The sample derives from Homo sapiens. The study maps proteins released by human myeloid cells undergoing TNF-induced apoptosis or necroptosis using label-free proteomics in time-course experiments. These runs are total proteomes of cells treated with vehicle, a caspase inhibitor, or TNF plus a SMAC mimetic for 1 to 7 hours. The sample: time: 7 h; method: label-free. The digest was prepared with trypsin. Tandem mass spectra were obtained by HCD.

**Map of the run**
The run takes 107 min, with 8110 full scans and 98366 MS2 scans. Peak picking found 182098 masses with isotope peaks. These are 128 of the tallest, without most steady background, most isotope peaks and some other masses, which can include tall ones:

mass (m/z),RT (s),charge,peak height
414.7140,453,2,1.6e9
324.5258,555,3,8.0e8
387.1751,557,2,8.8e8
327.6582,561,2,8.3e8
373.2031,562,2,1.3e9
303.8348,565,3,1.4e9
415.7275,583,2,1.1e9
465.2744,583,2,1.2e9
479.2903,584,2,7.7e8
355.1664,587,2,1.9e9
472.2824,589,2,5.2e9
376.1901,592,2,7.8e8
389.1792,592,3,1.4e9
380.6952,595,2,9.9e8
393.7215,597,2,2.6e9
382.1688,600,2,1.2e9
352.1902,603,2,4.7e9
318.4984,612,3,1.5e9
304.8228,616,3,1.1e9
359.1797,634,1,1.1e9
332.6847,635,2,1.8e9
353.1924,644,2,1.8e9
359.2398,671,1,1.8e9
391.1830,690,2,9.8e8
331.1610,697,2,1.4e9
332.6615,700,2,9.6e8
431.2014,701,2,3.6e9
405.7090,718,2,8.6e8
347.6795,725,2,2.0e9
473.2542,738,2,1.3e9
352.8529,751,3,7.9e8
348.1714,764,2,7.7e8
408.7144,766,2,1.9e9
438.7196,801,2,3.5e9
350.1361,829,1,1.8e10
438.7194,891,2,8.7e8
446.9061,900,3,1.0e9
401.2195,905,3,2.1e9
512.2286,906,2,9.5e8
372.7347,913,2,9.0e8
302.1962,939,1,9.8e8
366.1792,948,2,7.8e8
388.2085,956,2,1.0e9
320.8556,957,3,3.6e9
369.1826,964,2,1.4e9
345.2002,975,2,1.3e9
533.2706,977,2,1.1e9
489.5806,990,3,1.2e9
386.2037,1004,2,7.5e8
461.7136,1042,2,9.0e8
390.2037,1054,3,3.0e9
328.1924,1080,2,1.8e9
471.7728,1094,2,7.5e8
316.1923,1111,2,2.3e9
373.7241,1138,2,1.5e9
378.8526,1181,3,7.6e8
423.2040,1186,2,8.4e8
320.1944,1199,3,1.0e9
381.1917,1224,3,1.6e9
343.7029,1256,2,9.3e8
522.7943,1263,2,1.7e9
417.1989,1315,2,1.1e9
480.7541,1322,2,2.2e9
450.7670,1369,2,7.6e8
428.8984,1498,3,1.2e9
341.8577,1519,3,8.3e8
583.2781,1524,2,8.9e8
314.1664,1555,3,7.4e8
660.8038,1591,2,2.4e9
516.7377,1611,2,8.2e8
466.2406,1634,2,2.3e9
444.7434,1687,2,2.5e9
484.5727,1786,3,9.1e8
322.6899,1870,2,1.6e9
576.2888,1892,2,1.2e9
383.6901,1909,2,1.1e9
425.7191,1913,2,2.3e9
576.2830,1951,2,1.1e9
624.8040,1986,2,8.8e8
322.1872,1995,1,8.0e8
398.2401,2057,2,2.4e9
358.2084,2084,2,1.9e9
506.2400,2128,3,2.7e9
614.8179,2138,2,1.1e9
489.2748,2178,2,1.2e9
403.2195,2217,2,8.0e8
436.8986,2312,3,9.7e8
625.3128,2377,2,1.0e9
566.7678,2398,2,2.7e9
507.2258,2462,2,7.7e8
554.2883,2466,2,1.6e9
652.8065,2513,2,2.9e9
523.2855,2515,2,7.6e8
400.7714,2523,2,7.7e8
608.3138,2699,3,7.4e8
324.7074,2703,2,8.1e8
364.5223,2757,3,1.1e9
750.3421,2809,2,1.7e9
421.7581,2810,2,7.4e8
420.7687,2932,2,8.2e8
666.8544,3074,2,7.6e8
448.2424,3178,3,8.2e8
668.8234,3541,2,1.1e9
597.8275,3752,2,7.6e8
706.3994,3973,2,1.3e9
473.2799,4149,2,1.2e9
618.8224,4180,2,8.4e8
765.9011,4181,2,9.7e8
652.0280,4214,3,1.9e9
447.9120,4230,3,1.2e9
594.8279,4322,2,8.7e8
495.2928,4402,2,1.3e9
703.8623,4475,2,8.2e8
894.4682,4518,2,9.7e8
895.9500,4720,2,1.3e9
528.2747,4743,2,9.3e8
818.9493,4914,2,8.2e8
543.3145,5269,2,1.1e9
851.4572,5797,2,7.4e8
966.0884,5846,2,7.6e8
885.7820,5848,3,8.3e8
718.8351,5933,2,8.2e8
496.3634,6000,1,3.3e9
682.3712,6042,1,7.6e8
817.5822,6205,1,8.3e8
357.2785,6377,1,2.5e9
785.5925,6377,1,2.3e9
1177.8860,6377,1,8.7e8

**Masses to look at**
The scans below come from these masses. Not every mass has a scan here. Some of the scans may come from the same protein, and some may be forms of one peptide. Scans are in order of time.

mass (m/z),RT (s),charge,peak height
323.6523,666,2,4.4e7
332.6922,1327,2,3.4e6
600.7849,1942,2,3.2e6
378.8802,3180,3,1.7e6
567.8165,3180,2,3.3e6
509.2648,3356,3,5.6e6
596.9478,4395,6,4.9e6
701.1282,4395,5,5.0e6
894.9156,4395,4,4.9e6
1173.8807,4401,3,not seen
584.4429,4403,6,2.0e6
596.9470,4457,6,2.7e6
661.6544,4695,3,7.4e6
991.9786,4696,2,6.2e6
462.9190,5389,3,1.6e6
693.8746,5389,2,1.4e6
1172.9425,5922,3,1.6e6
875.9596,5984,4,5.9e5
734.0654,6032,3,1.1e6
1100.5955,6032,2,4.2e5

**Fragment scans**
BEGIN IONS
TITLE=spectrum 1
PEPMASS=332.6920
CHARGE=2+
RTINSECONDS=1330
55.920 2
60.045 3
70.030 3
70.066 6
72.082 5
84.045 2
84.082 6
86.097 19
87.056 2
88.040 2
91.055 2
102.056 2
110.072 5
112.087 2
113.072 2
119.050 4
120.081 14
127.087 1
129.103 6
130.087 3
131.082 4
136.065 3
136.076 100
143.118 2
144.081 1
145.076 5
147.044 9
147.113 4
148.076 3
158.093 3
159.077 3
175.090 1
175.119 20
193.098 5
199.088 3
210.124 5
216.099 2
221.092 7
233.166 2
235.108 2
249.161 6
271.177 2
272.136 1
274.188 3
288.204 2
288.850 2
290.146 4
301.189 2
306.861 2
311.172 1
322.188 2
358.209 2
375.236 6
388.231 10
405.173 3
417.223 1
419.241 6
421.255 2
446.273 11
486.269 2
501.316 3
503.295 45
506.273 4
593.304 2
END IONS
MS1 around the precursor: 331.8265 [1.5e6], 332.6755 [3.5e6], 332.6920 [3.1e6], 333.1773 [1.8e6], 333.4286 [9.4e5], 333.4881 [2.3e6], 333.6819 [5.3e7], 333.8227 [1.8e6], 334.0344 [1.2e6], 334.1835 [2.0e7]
Suggested sequence: unassigned

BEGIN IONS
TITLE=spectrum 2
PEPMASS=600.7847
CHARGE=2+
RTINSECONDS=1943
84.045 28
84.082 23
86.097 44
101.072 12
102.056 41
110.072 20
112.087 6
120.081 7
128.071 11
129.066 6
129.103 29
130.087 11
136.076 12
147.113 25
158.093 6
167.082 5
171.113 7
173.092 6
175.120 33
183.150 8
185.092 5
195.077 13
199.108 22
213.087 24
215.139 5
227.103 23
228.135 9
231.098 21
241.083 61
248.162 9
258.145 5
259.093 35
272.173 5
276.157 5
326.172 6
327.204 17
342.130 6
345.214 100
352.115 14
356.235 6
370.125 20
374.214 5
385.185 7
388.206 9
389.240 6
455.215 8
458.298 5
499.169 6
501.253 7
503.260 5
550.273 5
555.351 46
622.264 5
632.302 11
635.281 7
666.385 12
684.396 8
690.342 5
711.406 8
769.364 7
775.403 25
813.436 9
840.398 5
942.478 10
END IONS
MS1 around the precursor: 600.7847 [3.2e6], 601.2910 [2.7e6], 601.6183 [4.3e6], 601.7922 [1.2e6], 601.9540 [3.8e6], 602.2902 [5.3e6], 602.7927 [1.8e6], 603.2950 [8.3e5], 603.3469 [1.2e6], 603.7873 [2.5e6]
Suggested sequence: EEEEEPLPTK
Estimated probability: 99%
Labelled peaks:
147.11 y1
248.16 y2
345.21 y3
458.30 y4
555.35 y5
684.40 y6
813.44 y7
942.48 y8
259.09 b2
129.10 y1-H2O
130.09 y1-NH3
327.20 y3-H2O
666.39 y6-H2O
241.08 b2-H2O
370.13 b3-H2O
499.17 b4-H2O
102.06 a1
231.10 a2
171.11 int. PT-CO
199.11 int. PT
227.10 int. EP
84.05 imm(E-H2O)
84.08 imm(K-NH3)
86.10 imm(L/I)
Apparently also in the isolation window: RFDSELSQAHEEAQR (3+, m/z 601.62): y1 175.12, y3 374.21, y4 503.26, y5 632.30, b5 635.28, y6 769.36, y7 840.40

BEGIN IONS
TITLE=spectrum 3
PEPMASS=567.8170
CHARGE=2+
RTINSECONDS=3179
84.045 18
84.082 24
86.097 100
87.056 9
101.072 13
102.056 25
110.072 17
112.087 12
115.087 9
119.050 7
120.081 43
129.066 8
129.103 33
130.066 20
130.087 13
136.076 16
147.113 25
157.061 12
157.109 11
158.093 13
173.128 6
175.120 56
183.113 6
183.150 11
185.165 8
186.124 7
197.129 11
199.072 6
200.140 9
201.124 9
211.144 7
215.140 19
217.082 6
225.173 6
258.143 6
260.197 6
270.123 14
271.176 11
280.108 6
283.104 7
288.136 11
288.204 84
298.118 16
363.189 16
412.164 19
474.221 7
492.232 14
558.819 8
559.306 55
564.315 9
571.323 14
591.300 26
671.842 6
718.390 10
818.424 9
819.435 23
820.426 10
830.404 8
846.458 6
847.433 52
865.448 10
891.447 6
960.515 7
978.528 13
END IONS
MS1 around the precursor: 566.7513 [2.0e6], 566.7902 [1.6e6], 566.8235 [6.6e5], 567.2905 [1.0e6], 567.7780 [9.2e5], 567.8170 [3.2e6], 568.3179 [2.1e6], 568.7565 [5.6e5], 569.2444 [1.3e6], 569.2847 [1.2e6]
Suggested sequence: RLATEFELR
Estimated probability: 99%
Labelled peaks:
175.12 y1
288.20 y2
564.32 y4
865.45 y7
978.53 y8
571.32 b5
718.39 b6
847.43 b7
960.52 b8
157.11 y1-H2O
158.09 y1-NH3
271.18 y2-NH3
830.40 b7-NH3
819.44 a7
559.31 p-NH3²⁺
84.05 imm(E-H2O)
86.10 imm(L/I)
102.06 imm(E)
112.09 imm(R-NH3)
120.08 imm(F)

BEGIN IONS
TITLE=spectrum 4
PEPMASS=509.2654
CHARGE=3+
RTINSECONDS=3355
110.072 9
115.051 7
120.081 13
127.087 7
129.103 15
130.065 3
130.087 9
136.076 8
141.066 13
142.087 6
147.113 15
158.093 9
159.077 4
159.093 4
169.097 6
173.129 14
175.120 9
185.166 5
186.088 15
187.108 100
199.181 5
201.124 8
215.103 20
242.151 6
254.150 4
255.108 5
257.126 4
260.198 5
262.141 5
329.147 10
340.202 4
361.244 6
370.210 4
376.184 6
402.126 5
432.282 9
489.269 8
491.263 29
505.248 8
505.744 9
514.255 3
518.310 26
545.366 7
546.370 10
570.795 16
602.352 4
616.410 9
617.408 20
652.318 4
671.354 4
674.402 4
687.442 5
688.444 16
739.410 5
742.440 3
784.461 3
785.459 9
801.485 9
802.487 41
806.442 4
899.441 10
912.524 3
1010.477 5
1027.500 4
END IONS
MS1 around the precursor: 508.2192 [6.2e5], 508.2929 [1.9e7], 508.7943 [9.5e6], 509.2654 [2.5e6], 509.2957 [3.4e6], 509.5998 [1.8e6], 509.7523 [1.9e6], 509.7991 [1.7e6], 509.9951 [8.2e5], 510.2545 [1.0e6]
Suggested sequence: GGASIIQC[Carbamidomethyl]HILNDK
Estimated probability: 99%
Labelled peaks:
147.11 y1
262.14 y2
376.18 y3
489.27 y4
602.35 y5
739.41 y6
370.21 y6²⁺
899.44 y7
1027.50 y8
514.26 y8²⁺
570.80 y9²⁺
115.05 b2
186.09 b3
129.10 y1-H2O
130.09 y1-NH3
1010.48 y8-NH3
505.25 y8-H2O²⁺
505.74 y8-NH3²⁺
255.11 b4-H2O
158.09 a3
110.07 imm(H)

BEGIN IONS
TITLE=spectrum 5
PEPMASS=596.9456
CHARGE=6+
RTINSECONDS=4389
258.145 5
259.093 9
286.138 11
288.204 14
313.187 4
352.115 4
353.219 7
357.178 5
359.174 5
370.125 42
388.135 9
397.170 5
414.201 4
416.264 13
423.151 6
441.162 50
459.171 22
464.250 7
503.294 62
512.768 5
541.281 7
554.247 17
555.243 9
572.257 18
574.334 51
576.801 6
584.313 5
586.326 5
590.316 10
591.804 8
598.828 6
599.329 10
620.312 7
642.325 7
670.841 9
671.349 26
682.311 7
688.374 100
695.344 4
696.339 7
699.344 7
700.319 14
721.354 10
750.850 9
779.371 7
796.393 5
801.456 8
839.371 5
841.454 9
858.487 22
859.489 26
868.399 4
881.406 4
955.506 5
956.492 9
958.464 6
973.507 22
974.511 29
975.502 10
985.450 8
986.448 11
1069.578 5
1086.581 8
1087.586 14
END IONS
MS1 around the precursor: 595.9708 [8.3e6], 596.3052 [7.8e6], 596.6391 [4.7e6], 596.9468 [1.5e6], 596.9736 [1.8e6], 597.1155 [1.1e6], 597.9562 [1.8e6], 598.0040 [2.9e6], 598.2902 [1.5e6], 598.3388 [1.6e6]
Suggested sequence: GLTEGLHGFHVHEFGDNTAGC[Carbamidomethyl]TSAGPH[Carbamidomethyl]FNPLSR
Estimated probability: 35%
Labelled peaks:
586.33 y5
464.25 y7²⁺
512.77 y8²⁺
541.28 y9²⁺
576.80 y10²⁺
620.31 y11²⁺
670.84 y12²⁺
750.85 y13²⁺
779.37 y14²⁺

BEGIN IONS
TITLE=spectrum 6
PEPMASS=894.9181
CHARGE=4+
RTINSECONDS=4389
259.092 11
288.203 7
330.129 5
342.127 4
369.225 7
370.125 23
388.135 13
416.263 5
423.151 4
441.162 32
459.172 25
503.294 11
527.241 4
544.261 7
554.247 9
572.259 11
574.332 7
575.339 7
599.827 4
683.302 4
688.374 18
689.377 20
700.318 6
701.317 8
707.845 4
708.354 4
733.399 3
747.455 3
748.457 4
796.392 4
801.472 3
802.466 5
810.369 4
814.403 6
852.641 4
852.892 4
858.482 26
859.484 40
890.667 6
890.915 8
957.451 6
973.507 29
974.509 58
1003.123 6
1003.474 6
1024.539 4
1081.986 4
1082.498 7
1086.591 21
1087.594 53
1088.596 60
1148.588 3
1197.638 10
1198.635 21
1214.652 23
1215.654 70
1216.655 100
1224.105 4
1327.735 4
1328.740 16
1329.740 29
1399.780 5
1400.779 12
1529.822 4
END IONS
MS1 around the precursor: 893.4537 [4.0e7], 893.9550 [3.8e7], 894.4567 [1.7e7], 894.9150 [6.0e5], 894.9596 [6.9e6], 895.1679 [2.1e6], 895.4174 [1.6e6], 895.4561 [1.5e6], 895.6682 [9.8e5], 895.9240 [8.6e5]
Suggested sequence: no confident match

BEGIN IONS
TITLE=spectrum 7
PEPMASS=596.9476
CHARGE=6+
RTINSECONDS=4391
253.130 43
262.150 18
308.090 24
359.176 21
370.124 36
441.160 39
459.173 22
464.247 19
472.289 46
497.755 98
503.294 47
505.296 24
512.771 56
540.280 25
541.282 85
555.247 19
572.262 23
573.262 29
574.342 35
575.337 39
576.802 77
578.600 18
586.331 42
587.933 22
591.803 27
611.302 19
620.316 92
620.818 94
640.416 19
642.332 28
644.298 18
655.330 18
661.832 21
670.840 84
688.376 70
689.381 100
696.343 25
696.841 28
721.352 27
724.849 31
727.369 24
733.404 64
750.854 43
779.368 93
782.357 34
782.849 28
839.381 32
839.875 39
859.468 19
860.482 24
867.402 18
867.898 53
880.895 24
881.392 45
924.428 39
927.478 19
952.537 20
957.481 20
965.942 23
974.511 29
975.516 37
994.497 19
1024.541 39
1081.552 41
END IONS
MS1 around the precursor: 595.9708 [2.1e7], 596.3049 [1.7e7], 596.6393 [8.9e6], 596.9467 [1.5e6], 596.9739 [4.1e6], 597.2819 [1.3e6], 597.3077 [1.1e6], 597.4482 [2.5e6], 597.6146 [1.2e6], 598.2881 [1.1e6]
Suggested sequence: GLTEGLHGFHVHEFGDNTAGC[Carbamidomethyl]TSAGPH[Carbamidomethyl]FNPLSR
Estimated probability: 40%
Labelled peaks:
262.15 y2
472.29 y4
586.33 y5
733.40 y6
927.48 y7
464.25 y7²⁺
1024.54 y8
512.77 y8²⁺
1081.55 y9
541.28 y9²⁺
576.80 y10²⁺
620.32 y11²⁺
670.84 y12²⁺
750.85 y13²⁺
779.37 y14²⁺
867.40 b16²⁺
578.60 b16³⁺
924.43 b17²⁺
611.30 y11-H2O²⁺
661.83 y12-H2O²⁺
965.94 b18-H2O²⁺
620.82 y11²⁺ isotope

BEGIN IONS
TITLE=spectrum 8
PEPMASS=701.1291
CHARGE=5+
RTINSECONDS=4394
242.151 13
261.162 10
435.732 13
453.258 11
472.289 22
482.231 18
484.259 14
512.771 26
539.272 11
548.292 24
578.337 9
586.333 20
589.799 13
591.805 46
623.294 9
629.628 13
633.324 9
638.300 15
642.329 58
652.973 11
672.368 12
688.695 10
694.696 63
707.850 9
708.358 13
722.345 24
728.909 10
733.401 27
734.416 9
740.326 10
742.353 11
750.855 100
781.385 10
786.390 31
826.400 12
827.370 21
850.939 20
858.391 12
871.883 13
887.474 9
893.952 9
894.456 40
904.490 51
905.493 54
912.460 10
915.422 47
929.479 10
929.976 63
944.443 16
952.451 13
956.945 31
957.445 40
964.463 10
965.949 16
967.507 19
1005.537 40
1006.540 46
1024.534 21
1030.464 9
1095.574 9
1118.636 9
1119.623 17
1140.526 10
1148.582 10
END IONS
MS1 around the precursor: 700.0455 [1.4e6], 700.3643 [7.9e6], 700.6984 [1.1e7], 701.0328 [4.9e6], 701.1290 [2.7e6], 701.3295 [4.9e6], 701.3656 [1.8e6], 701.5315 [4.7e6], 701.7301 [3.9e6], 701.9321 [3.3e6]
Suggested sequence: GLTEGLHGFHVHEFGD[Dehydrated]NTAGC[Carbamidomethyl]TSAGPHFNPLSR
Estimated probability: 85%
Labelled peaks:
472.29 y4
586.33 y5
733.40 y6
435.73 y7²⁺
967.51 y8
484.26 y8²⁺
1024.53 y9
512.77 y9²⁺
1095.57 y10
548.29 y10²⁺
591.81 y11²⁺
642.33 y12²⁺
722.35 y13²⁺
750.86 y14²⁺
912.46 b9
1148.58 b11
707.85 b13²⁺
781.39 b14²⁺
858.39 b16²⁺
915.42 b17²⁺
965.95 b18²⁺
740.33 b21³⁺
633.32 y12-H2O²⁺
894.46 b9-H2O
956.95 b18-H2O²⁺
957.45 b18-NH3²⁺
708.36 b13²⁺ isotope

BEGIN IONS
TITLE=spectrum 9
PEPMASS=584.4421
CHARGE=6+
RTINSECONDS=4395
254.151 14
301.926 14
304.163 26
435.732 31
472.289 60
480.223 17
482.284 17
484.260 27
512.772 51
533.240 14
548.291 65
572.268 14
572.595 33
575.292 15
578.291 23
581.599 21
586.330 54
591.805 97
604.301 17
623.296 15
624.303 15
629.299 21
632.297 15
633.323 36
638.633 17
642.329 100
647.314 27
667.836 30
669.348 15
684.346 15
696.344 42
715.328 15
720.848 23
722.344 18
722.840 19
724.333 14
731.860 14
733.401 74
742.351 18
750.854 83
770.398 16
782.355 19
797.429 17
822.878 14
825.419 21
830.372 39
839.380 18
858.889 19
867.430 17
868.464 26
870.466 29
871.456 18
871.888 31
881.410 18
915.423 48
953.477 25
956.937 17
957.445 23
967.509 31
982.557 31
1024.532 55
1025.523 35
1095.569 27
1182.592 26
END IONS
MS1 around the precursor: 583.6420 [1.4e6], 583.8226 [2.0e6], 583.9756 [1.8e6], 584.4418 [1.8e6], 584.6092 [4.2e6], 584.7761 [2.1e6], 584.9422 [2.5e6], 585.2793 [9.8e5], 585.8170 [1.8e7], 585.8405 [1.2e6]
Suggested sequence: GLTEGLHGFHVHEFGD[Dehydrated]NTAGC[Carbamidomethyl]TSAGPHFNPLSR
Estimated probability: 20%
Alternative assignments: GLT[Dehydrated]EGLHGFHVHEFGDNTAGC[Carbamidomethyl]TSAGPHFNPLSR 5%
Labelled peaks, taking the likeliest candidate:
472.29 y4
586.33 y5
733.40 y6
870.47 y7
435.73 y7²⁺
967.51 y8
484.26 y8²⁺
1024.53 y9
512.77 y9²⁺
1095.57 y10
548.29 y10²⁺
1182.59 y11
591.81 y11²⁺
642.33 y12²⁺
722.34 y13²⁺
750.85 y14²⁺
572.60 b16³⁺
915.42 b17²⁺
633.32 y12-H2O²⁺
742.35 y14-NH3²⁺
254.15 b3-H2O
956.94 b18-H2O²⁺
957.45 b18-NH3²⁺
581.60 p-NH3⁶⁺
722.84 y13²⁺ isotope

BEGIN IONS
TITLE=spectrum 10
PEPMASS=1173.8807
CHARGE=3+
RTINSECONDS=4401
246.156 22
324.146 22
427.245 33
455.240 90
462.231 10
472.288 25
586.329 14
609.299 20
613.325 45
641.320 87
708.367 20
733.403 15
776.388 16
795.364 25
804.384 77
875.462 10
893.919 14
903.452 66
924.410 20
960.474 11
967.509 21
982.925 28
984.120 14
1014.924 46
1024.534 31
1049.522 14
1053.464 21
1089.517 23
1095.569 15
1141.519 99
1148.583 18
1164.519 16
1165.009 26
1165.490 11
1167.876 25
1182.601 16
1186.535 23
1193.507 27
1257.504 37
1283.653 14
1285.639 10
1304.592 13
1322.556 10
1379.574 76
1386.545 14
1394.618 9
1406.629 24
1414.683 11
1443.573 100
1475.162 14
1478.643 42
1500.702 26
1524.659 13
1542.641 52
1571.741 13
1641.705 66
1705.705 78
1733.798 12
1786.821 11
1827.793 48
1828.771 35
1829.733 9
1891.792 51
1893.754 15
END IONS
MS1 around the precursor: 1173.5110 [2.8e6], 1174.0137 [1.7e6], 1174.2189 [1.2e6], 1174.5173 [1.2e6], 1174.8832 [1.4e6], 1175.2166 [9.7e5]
Against scan 8, this peptide measures about 18.01 Da heavier. Shared peaks include that scan's b11, y4, y5, y6, y8, y9 and y10.
Suggested sequence: GLTEGLHGFHVHEFGDNTAGC[Carbamidomethyl]TSAGPHFNPLSR
Estimated probability: 99%
Labelled peaks:
472.29 y4
586.33 y5
733.40 y6
967.51 y8
1024.53 y9
1095.57 y10
1182.60 y11
1283.65 y12
1500.70 y14
1571.74 y15
1786.82 y17
893.92 y17²⁺
1053.46 y20²⁺
1186.54 y22²⁺
1304.59 y24²⁺
1406.63 y26²⁺
1475.16 y27²⁺
708.37 b7
1049.52 b10
1148.58 b11
1285.64 b12
1414.68 b13
1733.80 b16
1524.66 b29²⁺
1167.88 p-H2O³⁺
Apparently also in the isolation window: AFVHWYVGEGM[Oxidation]EEGEFSEAR (2+, m/z 1173.51): y2 246.16, b4 455.24, y4 462.23, y5 609.30, b5 641.32, y7 795.36, b6 804.38, b7 903.45, y8 924.41, b8 960.47, b9 1089.52, y11 1257.50, y12 1386.55, y13 1443.57, y14 1542.64, y15 1705.71

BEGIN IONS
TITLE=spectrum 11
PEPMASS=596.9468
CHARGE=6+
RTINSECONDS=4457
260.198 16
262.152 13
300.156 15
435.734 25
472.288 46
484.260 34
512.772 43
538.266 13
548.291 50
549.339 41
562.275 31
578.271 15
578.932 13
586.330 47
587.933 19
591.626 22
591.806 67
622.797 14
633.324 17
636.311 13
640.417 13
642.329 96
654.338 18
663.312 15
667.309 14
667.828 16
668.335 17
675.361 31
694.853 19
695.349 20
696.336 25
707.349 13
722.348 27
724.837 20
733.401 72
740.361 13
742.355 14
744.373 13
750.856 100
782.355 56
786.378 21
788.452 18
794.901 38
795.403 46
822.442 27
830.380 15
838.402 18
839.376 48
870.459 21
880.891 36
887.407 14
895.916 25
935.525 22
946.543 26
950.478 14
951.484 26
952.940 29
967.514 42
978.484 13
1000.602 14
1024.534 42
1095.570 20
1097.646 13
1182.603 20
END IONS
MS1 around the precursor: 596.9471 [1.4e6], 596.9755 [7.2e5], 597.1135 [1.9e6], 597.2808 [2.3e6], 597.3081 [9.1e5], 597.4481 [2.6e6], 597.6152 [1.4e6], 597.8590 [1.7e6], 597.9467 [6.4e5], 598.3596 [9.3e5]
Relative to scan 10, this peptide measures about 57.02 Da heavier. Recurring here: scan 10's y4, y5, y6, y8, y9, y10 and y11.
Suggested sequence: [Carbamidomethyl]-GLTEGLHGFHVHEFGDNTAGC[Carbamidomethyl]TSAGPHFNPLSR
Estimated probability: 50%
Alternative assignments: GLTEGLH[Carbamidomethyl]GFHVHEFGDNTAGC[Carbamidomethyl]TSAGPHFNPLSR 5%; GLTEGLHGFH[Carbamidomethyl]VHEFGDNTAGC[Carbamidomethyl]TSAGPHFNPLSR 5%; GLTEGLHGFHVH[Carbamidomethyl]EFGDNTAGC[Carbamidomethyl]TSAGPHFNPLSR 5%
Labelled peaks, taking the likeliest candidate:
262.15 y2
472.29 y4
586.33 y5
733.40 y6
870.46 y7
435.73 y7²⁺
967.51 y8
484.26 y8²⁺
1024.53 y9
512.77 y9²⁺
1095.57 y10
548.29 y10²⁺
1182.60 y11
591.81 y11²⁺
642.33 y12²⁺
722.35 y13²⁺
750.86 y14²⁺
786.38 y15²⁺
838.40 b15²⁺
895.92 b16²⁺
952.94 b17²⁺
950.48 y8-NH3
633.32 y12-H2O²⁺
300.16 int. EGL

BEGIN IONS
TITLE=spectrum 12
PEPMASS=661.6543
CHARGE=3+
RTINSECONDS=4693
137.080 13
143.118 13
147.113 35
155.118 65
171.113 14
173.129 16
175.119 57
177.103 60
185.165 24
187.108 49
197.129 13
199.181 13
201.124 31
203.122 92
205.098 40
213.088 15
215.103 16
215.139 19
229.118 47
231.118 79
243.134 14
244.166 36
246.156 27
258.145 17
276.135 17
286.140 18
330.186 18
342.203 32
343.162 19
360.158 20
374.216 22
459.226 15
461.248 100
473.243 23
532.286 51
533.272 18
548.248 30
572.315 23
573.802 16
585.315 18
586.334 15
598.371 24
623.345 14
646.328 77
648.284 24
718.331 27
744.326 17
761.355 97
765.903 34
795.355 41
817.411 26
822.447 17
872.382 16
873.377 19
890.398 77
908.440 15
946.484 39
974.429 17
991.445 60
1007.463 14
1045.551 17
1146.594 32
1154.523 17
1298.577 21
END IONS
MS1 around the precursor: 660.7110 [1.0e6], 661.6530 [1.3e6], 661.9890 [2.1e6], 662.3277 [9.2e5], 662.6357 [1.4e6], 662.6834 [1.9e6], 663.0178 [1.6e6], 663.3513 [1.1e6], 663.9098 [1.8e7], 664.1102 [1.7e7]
Suggested sequence: VMVELLGSYTEDNASQAR
Estimated probability: 99%
Labelled peaks:
175.12 y1
246.16 y2
374.22 y3
461.25 y4
532.29 y5
646.33 y6
761.36 y7
890.40 y8
991.45 y9
1154.52 y10
1298.58 y12
231.12 b2
330.19 b3
459.23 b4
572.32 b5
744.33 y7-NH3
872.38 y8-H2O
873.38 y8-NH3
974.43 y9-NH3
203.12 a2
143.12 int. LG-CO
171.11 int. LG
201.12 int. VE-CO
215.14 int. EL-CO
229.12 int. VE
243.13 int. EL
258.15 int. LGS
342.20 int. VEL
360.16 int. MVE
473.24 int. MVEL

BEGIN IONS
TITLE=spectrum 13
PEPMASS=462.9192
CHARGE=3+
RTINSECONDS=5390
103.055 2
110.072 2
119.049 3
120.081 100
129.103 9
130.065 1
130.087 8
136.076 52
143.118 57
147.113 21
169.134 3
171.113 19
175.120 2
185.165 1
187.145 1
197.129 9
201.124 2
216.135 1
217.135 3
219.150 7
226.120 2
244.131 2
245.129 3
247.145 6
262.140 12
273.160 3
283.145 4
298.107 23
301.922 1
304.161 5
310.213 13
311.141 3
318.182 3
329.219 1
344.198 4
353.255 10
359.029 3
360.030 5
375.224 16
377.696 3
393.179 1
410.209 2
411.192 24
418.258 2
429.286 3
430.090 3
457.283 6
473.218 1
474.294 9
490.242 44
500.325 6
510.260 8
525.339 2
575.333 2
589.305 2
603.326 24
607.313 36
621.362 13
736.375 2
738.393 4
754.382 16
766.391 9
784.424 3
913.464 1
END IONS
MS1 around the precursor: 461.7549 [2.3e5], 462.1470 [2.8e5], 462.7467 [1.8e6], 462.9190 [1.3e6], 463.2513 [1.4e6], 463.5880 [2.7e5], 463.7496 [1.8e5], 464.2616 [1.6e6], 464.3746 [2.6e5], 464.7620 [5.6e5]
Suggested sequence: RAFDLYFVLDK
Estimated probability: 99%
Labelled peaks:
147.11 y1
262.14 y2
375.22 y3
474.29 y4
621.36 y5
784.42 y6
490.24 b4
603.33 b5
766.39 b6
913.46 b7
129.10 y1-H2O
130.09 y1-NH3
244.13 y2-H2O
607.31 y10-NH3²⁺
473.22 b4-NH3
575.33 a5
738.39 a6
219.15 int. FV-CO
247.15 int. FV
283.15 int. YF-CO
311.14 int. YF
410.21 int. YFV
120.08 imm(F)
136.08 imm(Y)

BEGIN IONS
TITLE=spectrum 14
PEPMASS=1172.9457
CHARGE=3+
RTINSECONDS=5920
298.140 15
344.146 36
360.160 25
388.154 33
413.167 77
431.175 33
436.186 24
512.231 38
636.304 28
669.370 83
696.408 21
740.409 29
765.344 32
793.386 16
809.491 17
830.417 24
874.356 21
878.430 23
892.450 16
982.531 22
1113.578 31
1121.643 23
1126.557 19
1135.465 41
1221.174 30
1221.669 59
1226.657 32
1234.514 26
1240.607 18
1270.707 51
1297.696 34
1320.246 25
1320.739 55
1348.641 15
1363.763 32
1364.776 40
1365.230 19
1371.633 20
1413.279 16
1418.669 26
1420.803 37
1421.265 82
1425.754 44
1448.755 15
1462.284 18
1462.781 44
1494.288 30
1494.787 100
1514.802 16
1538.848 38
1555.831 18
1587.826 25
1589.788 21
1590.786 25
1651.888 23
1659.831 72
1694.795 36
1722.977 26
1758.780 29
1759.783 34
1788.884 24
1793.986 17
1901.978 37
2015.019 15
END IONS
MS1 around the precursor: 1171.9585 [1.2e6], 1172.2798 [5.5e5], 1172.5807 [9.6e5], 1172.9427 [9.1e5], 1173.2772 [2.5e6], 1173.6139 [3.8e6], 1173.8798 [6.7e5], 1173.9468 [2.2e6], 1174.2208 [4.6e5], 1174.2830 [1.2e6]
Suggested sequence: DVESVM[Oxidation]NSVVSLLLILEPDKQEALIESLC[Carbamidomethyl]EK
Estimated probability: 99%
Labelled peaks:
436.19 y3
636.30 y5
765.34 y6
878.43 y7
1659.83 y14
830.42 y14²⁺
1788.88 y15
1901.98 y16
2015.02 y17
1221.17 y21²⁺
1270.71 y22²⁺
1320.25 y23²⁺
1363.76 y24²⁺
1494.29 y26²⁺
1651.89 y29²⁺
344.15 b3
431.18 b4
1462.28 y26-CH4SO²⁺
413.17 b4-H2O
512.23 b5-H2O
1793.99 b17-CH4SO
1221.67 y21²⁺ isotope
1320.74 y23²⁺ isotope
1462.78 y26-CH4SO²⁺ isotope
1494.79 y26²⁺ isotope

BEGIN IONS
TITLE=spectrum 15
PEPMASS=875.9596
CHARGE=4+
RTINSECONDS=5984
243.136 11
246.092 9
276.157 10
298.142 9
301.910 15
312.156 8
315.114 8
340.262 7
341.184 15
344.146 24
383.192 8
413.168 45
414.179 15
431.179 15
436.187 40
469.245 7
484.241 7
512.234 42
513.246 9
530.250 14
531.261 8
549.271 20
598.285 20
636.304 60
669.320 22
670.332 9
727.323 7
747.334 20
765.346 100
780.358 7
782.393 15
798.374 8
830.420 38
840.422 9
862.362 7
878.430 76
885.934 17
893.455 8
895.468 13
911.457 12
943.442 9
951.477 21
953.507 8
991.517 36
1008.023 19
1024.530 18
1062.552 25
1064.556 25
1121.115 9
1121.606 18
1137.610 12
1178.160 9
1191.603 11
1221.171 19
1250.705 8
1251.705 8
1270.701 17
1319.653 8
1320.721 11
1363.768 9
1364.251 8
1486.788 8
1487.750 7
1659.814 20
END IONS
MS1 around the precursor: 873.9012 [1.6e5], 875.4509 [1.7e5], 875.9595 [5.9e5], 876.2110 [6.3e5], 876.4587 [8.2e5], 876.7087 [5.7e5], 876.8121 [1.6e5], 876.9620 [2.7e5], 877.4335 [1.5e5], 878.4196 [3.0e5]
Relative to scan 14, this peptide measures about 16.01 Da lighter. Recurring here: that scan's b4, y3, y5, y6, y7, y14²⁺, y21²⁺ and y22²⁺.
Suggested sequence: DVESVMNSVVSLLLILEPDKQEALIESLC[Carbamidomethyl]EK
Estimated probability: 99%
Labelled peaks:
276.16 y2
436.19 y3
549.27 y4
636.30 y5
765.35 y6
878.43 y7
991.52 y8
1062.55 y9
1191.60 y10
1319.65 y11
830.42 y14²⁺
951.48 y16²⁺
1008.02 y17²⁺
1064.56 y18²⁺
1121.12 y19²⁺
1221.17 y21²⁺
1270.70 y22²⁺
344.15 b3
431.18 b4
530.25 b5
862.36 b8
1486.79 b14
531.26 y4-H2O
747.33 y6-H2O
885.93 y15-H2O²⁺
413.17 b4-H2O
512.23 b5-H2O
243.14 int. LE
246.09 int. MN
340.26 int. LLL
341.18 int. PDK
469.25 int. PDKQ
598.29 int. PDKQE
669.32 int. PDKQEA

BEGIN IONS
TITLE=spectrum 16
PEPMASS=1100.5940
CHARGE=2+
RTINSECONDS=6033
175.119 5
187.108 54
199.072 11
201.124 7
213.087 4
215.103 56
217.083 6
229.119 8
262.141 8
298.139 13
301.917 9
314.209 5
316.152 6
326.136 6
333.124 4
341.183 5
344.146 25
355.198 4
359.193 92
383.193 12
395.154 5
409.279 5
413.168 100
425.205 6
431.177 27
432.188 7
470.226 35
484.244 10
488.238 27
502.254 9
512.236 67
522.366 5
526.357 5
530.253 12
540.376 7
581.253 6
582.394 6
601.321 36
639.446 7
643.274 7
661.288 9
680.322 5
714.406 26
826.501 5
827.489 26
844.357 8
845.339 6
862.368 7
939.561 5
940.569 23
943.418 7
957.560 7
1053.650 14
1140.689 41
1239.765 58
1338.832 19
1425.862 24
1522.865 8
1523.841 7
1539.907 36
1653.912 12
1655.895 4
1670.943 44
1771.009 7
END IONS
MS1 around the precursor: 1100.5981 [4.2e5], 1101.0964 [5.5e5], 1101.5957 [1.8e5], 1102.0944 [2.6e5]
Compared with scan 15, the neutral mass is about 1300.64 Da lighter. The peaks in common include that scan's b3, b4, b5 and b8.
Suggested sequence: DVESVMNSVVSLLLILEPDK
Estimated probability: 99%
Labelled peaks:
262.14 y2
359.19 y3
488.24 y4
601.32 y5
714.41 y6
827.49 y7
940.57 y8
1053.65 y9
1140.69 y10
1239.77 y11
1338.83 y12
1425.86 y13
1539.91 y14
1670.94 y15
215.10 b2
344.15 b3
431.18 b4
530.25 b5
661.29 b6
862.37 b8
341.18 y3-H2O
470.23 y4-H2O
1522.87 y14-NH3
1653.91 y15-NH3
326.14 b3-H2O
413.17 b4-H2O
512.24 b5-H2O
643.27 b6-H2O
844.36 b8-H2O
845.34 b8-NH3
943.42 b9-H2O
187.11 a2
316.15 a3
502.25 a5
199.07 int. ES-H2O
201.12 int. SL
213.09 int. PD
217.08 int. ES
229.12 int. VE
314.21 int. SLL
333.12 int. MNS

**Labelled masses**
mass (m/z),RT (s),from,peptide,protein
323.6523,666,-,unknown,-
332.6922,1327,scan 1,unknown,-
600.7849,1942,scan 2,EEEEEPLPTK,ANTXR2
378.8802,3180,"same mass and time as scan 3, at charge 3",RLATEFELR,CNOT1
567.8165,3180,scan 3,RLATEFELR,CNOT1
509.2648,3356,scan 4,GGASIIQC[Carbamidomethyl]HILNDK,WDR48
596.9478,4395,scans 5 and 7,GLTEGLHGFHVHEFGDNTAGC[Carbamidomethyl]TSAGPH[Carbamidomethyl]FNPLSR (only a guess),"SOD1, if the peptide is right"
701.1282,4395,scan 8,GLTEGLHGFHVHEFGD[Dehydrated]NTAGC[Carbamidomethyl]TSAGPHFNPLSR,SOD1
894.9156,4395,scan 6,unknown,-
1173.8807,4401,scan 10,GLTEGLHGFHVHEFGDNTAGC[Carbamidomethyl]TSAGPHFNPLSR,SOD1
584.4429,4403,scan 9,GLTEGLHGFHVHEFGD[Dehydrated]NTAGC[Carbamidomethyl]TSAGPHFNPLSR (only a guess),"SOD1, if the peptide is right"
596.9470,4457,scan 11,[Carbamidomethyl]-GLTEGLHGFHVHEFGDNTAGC[Carbamidomethyl]TSAGPHFNPLSR (uncertain),"SOD1, if the peptide is right"
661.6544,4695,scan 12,VMVELLGSYTEDNASQAR,EIF3M
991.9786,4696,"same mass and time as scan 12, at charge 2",VMVELLGSYTEDNASQAR,EIF3M
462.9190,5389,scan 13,RAFDLYFVLDK,ANTXR2
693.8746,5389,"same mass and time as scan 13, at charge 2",RAFDLYFVLDK,ANTXR2
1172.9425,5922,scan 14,DVESVM[Oxidation]NSVVSLLLILEPDKQEALIESLC[Carbamidomethyl]EK,EIF3M
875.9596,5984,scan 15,DVESVMNSVVSLLLILEPDKQEALIESLC[Carbamidomethyl]EK,EIF3M
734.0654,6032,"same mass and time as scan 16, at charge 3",DVESVMNSVVSLLLILEPDK,EIF3M
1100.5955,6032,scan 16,DVESVMNSVVSLLLILEPDK,EIF3M

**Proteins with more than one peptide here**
- Scans 2 and 13: 2 peptides of Anthrax toxin receptor 2 (ANTXR2, P58335). These scans cover residues 41-51 and 362-371 of its 489 residues.
- Scans 12, 14, 15 and 16: 3 peptides of Eukaryotic translation initiation factor 3 subunit M (EIF3M, Q7L2H7). These scans cover residues 59-89 and 184-201 of its 374 residues.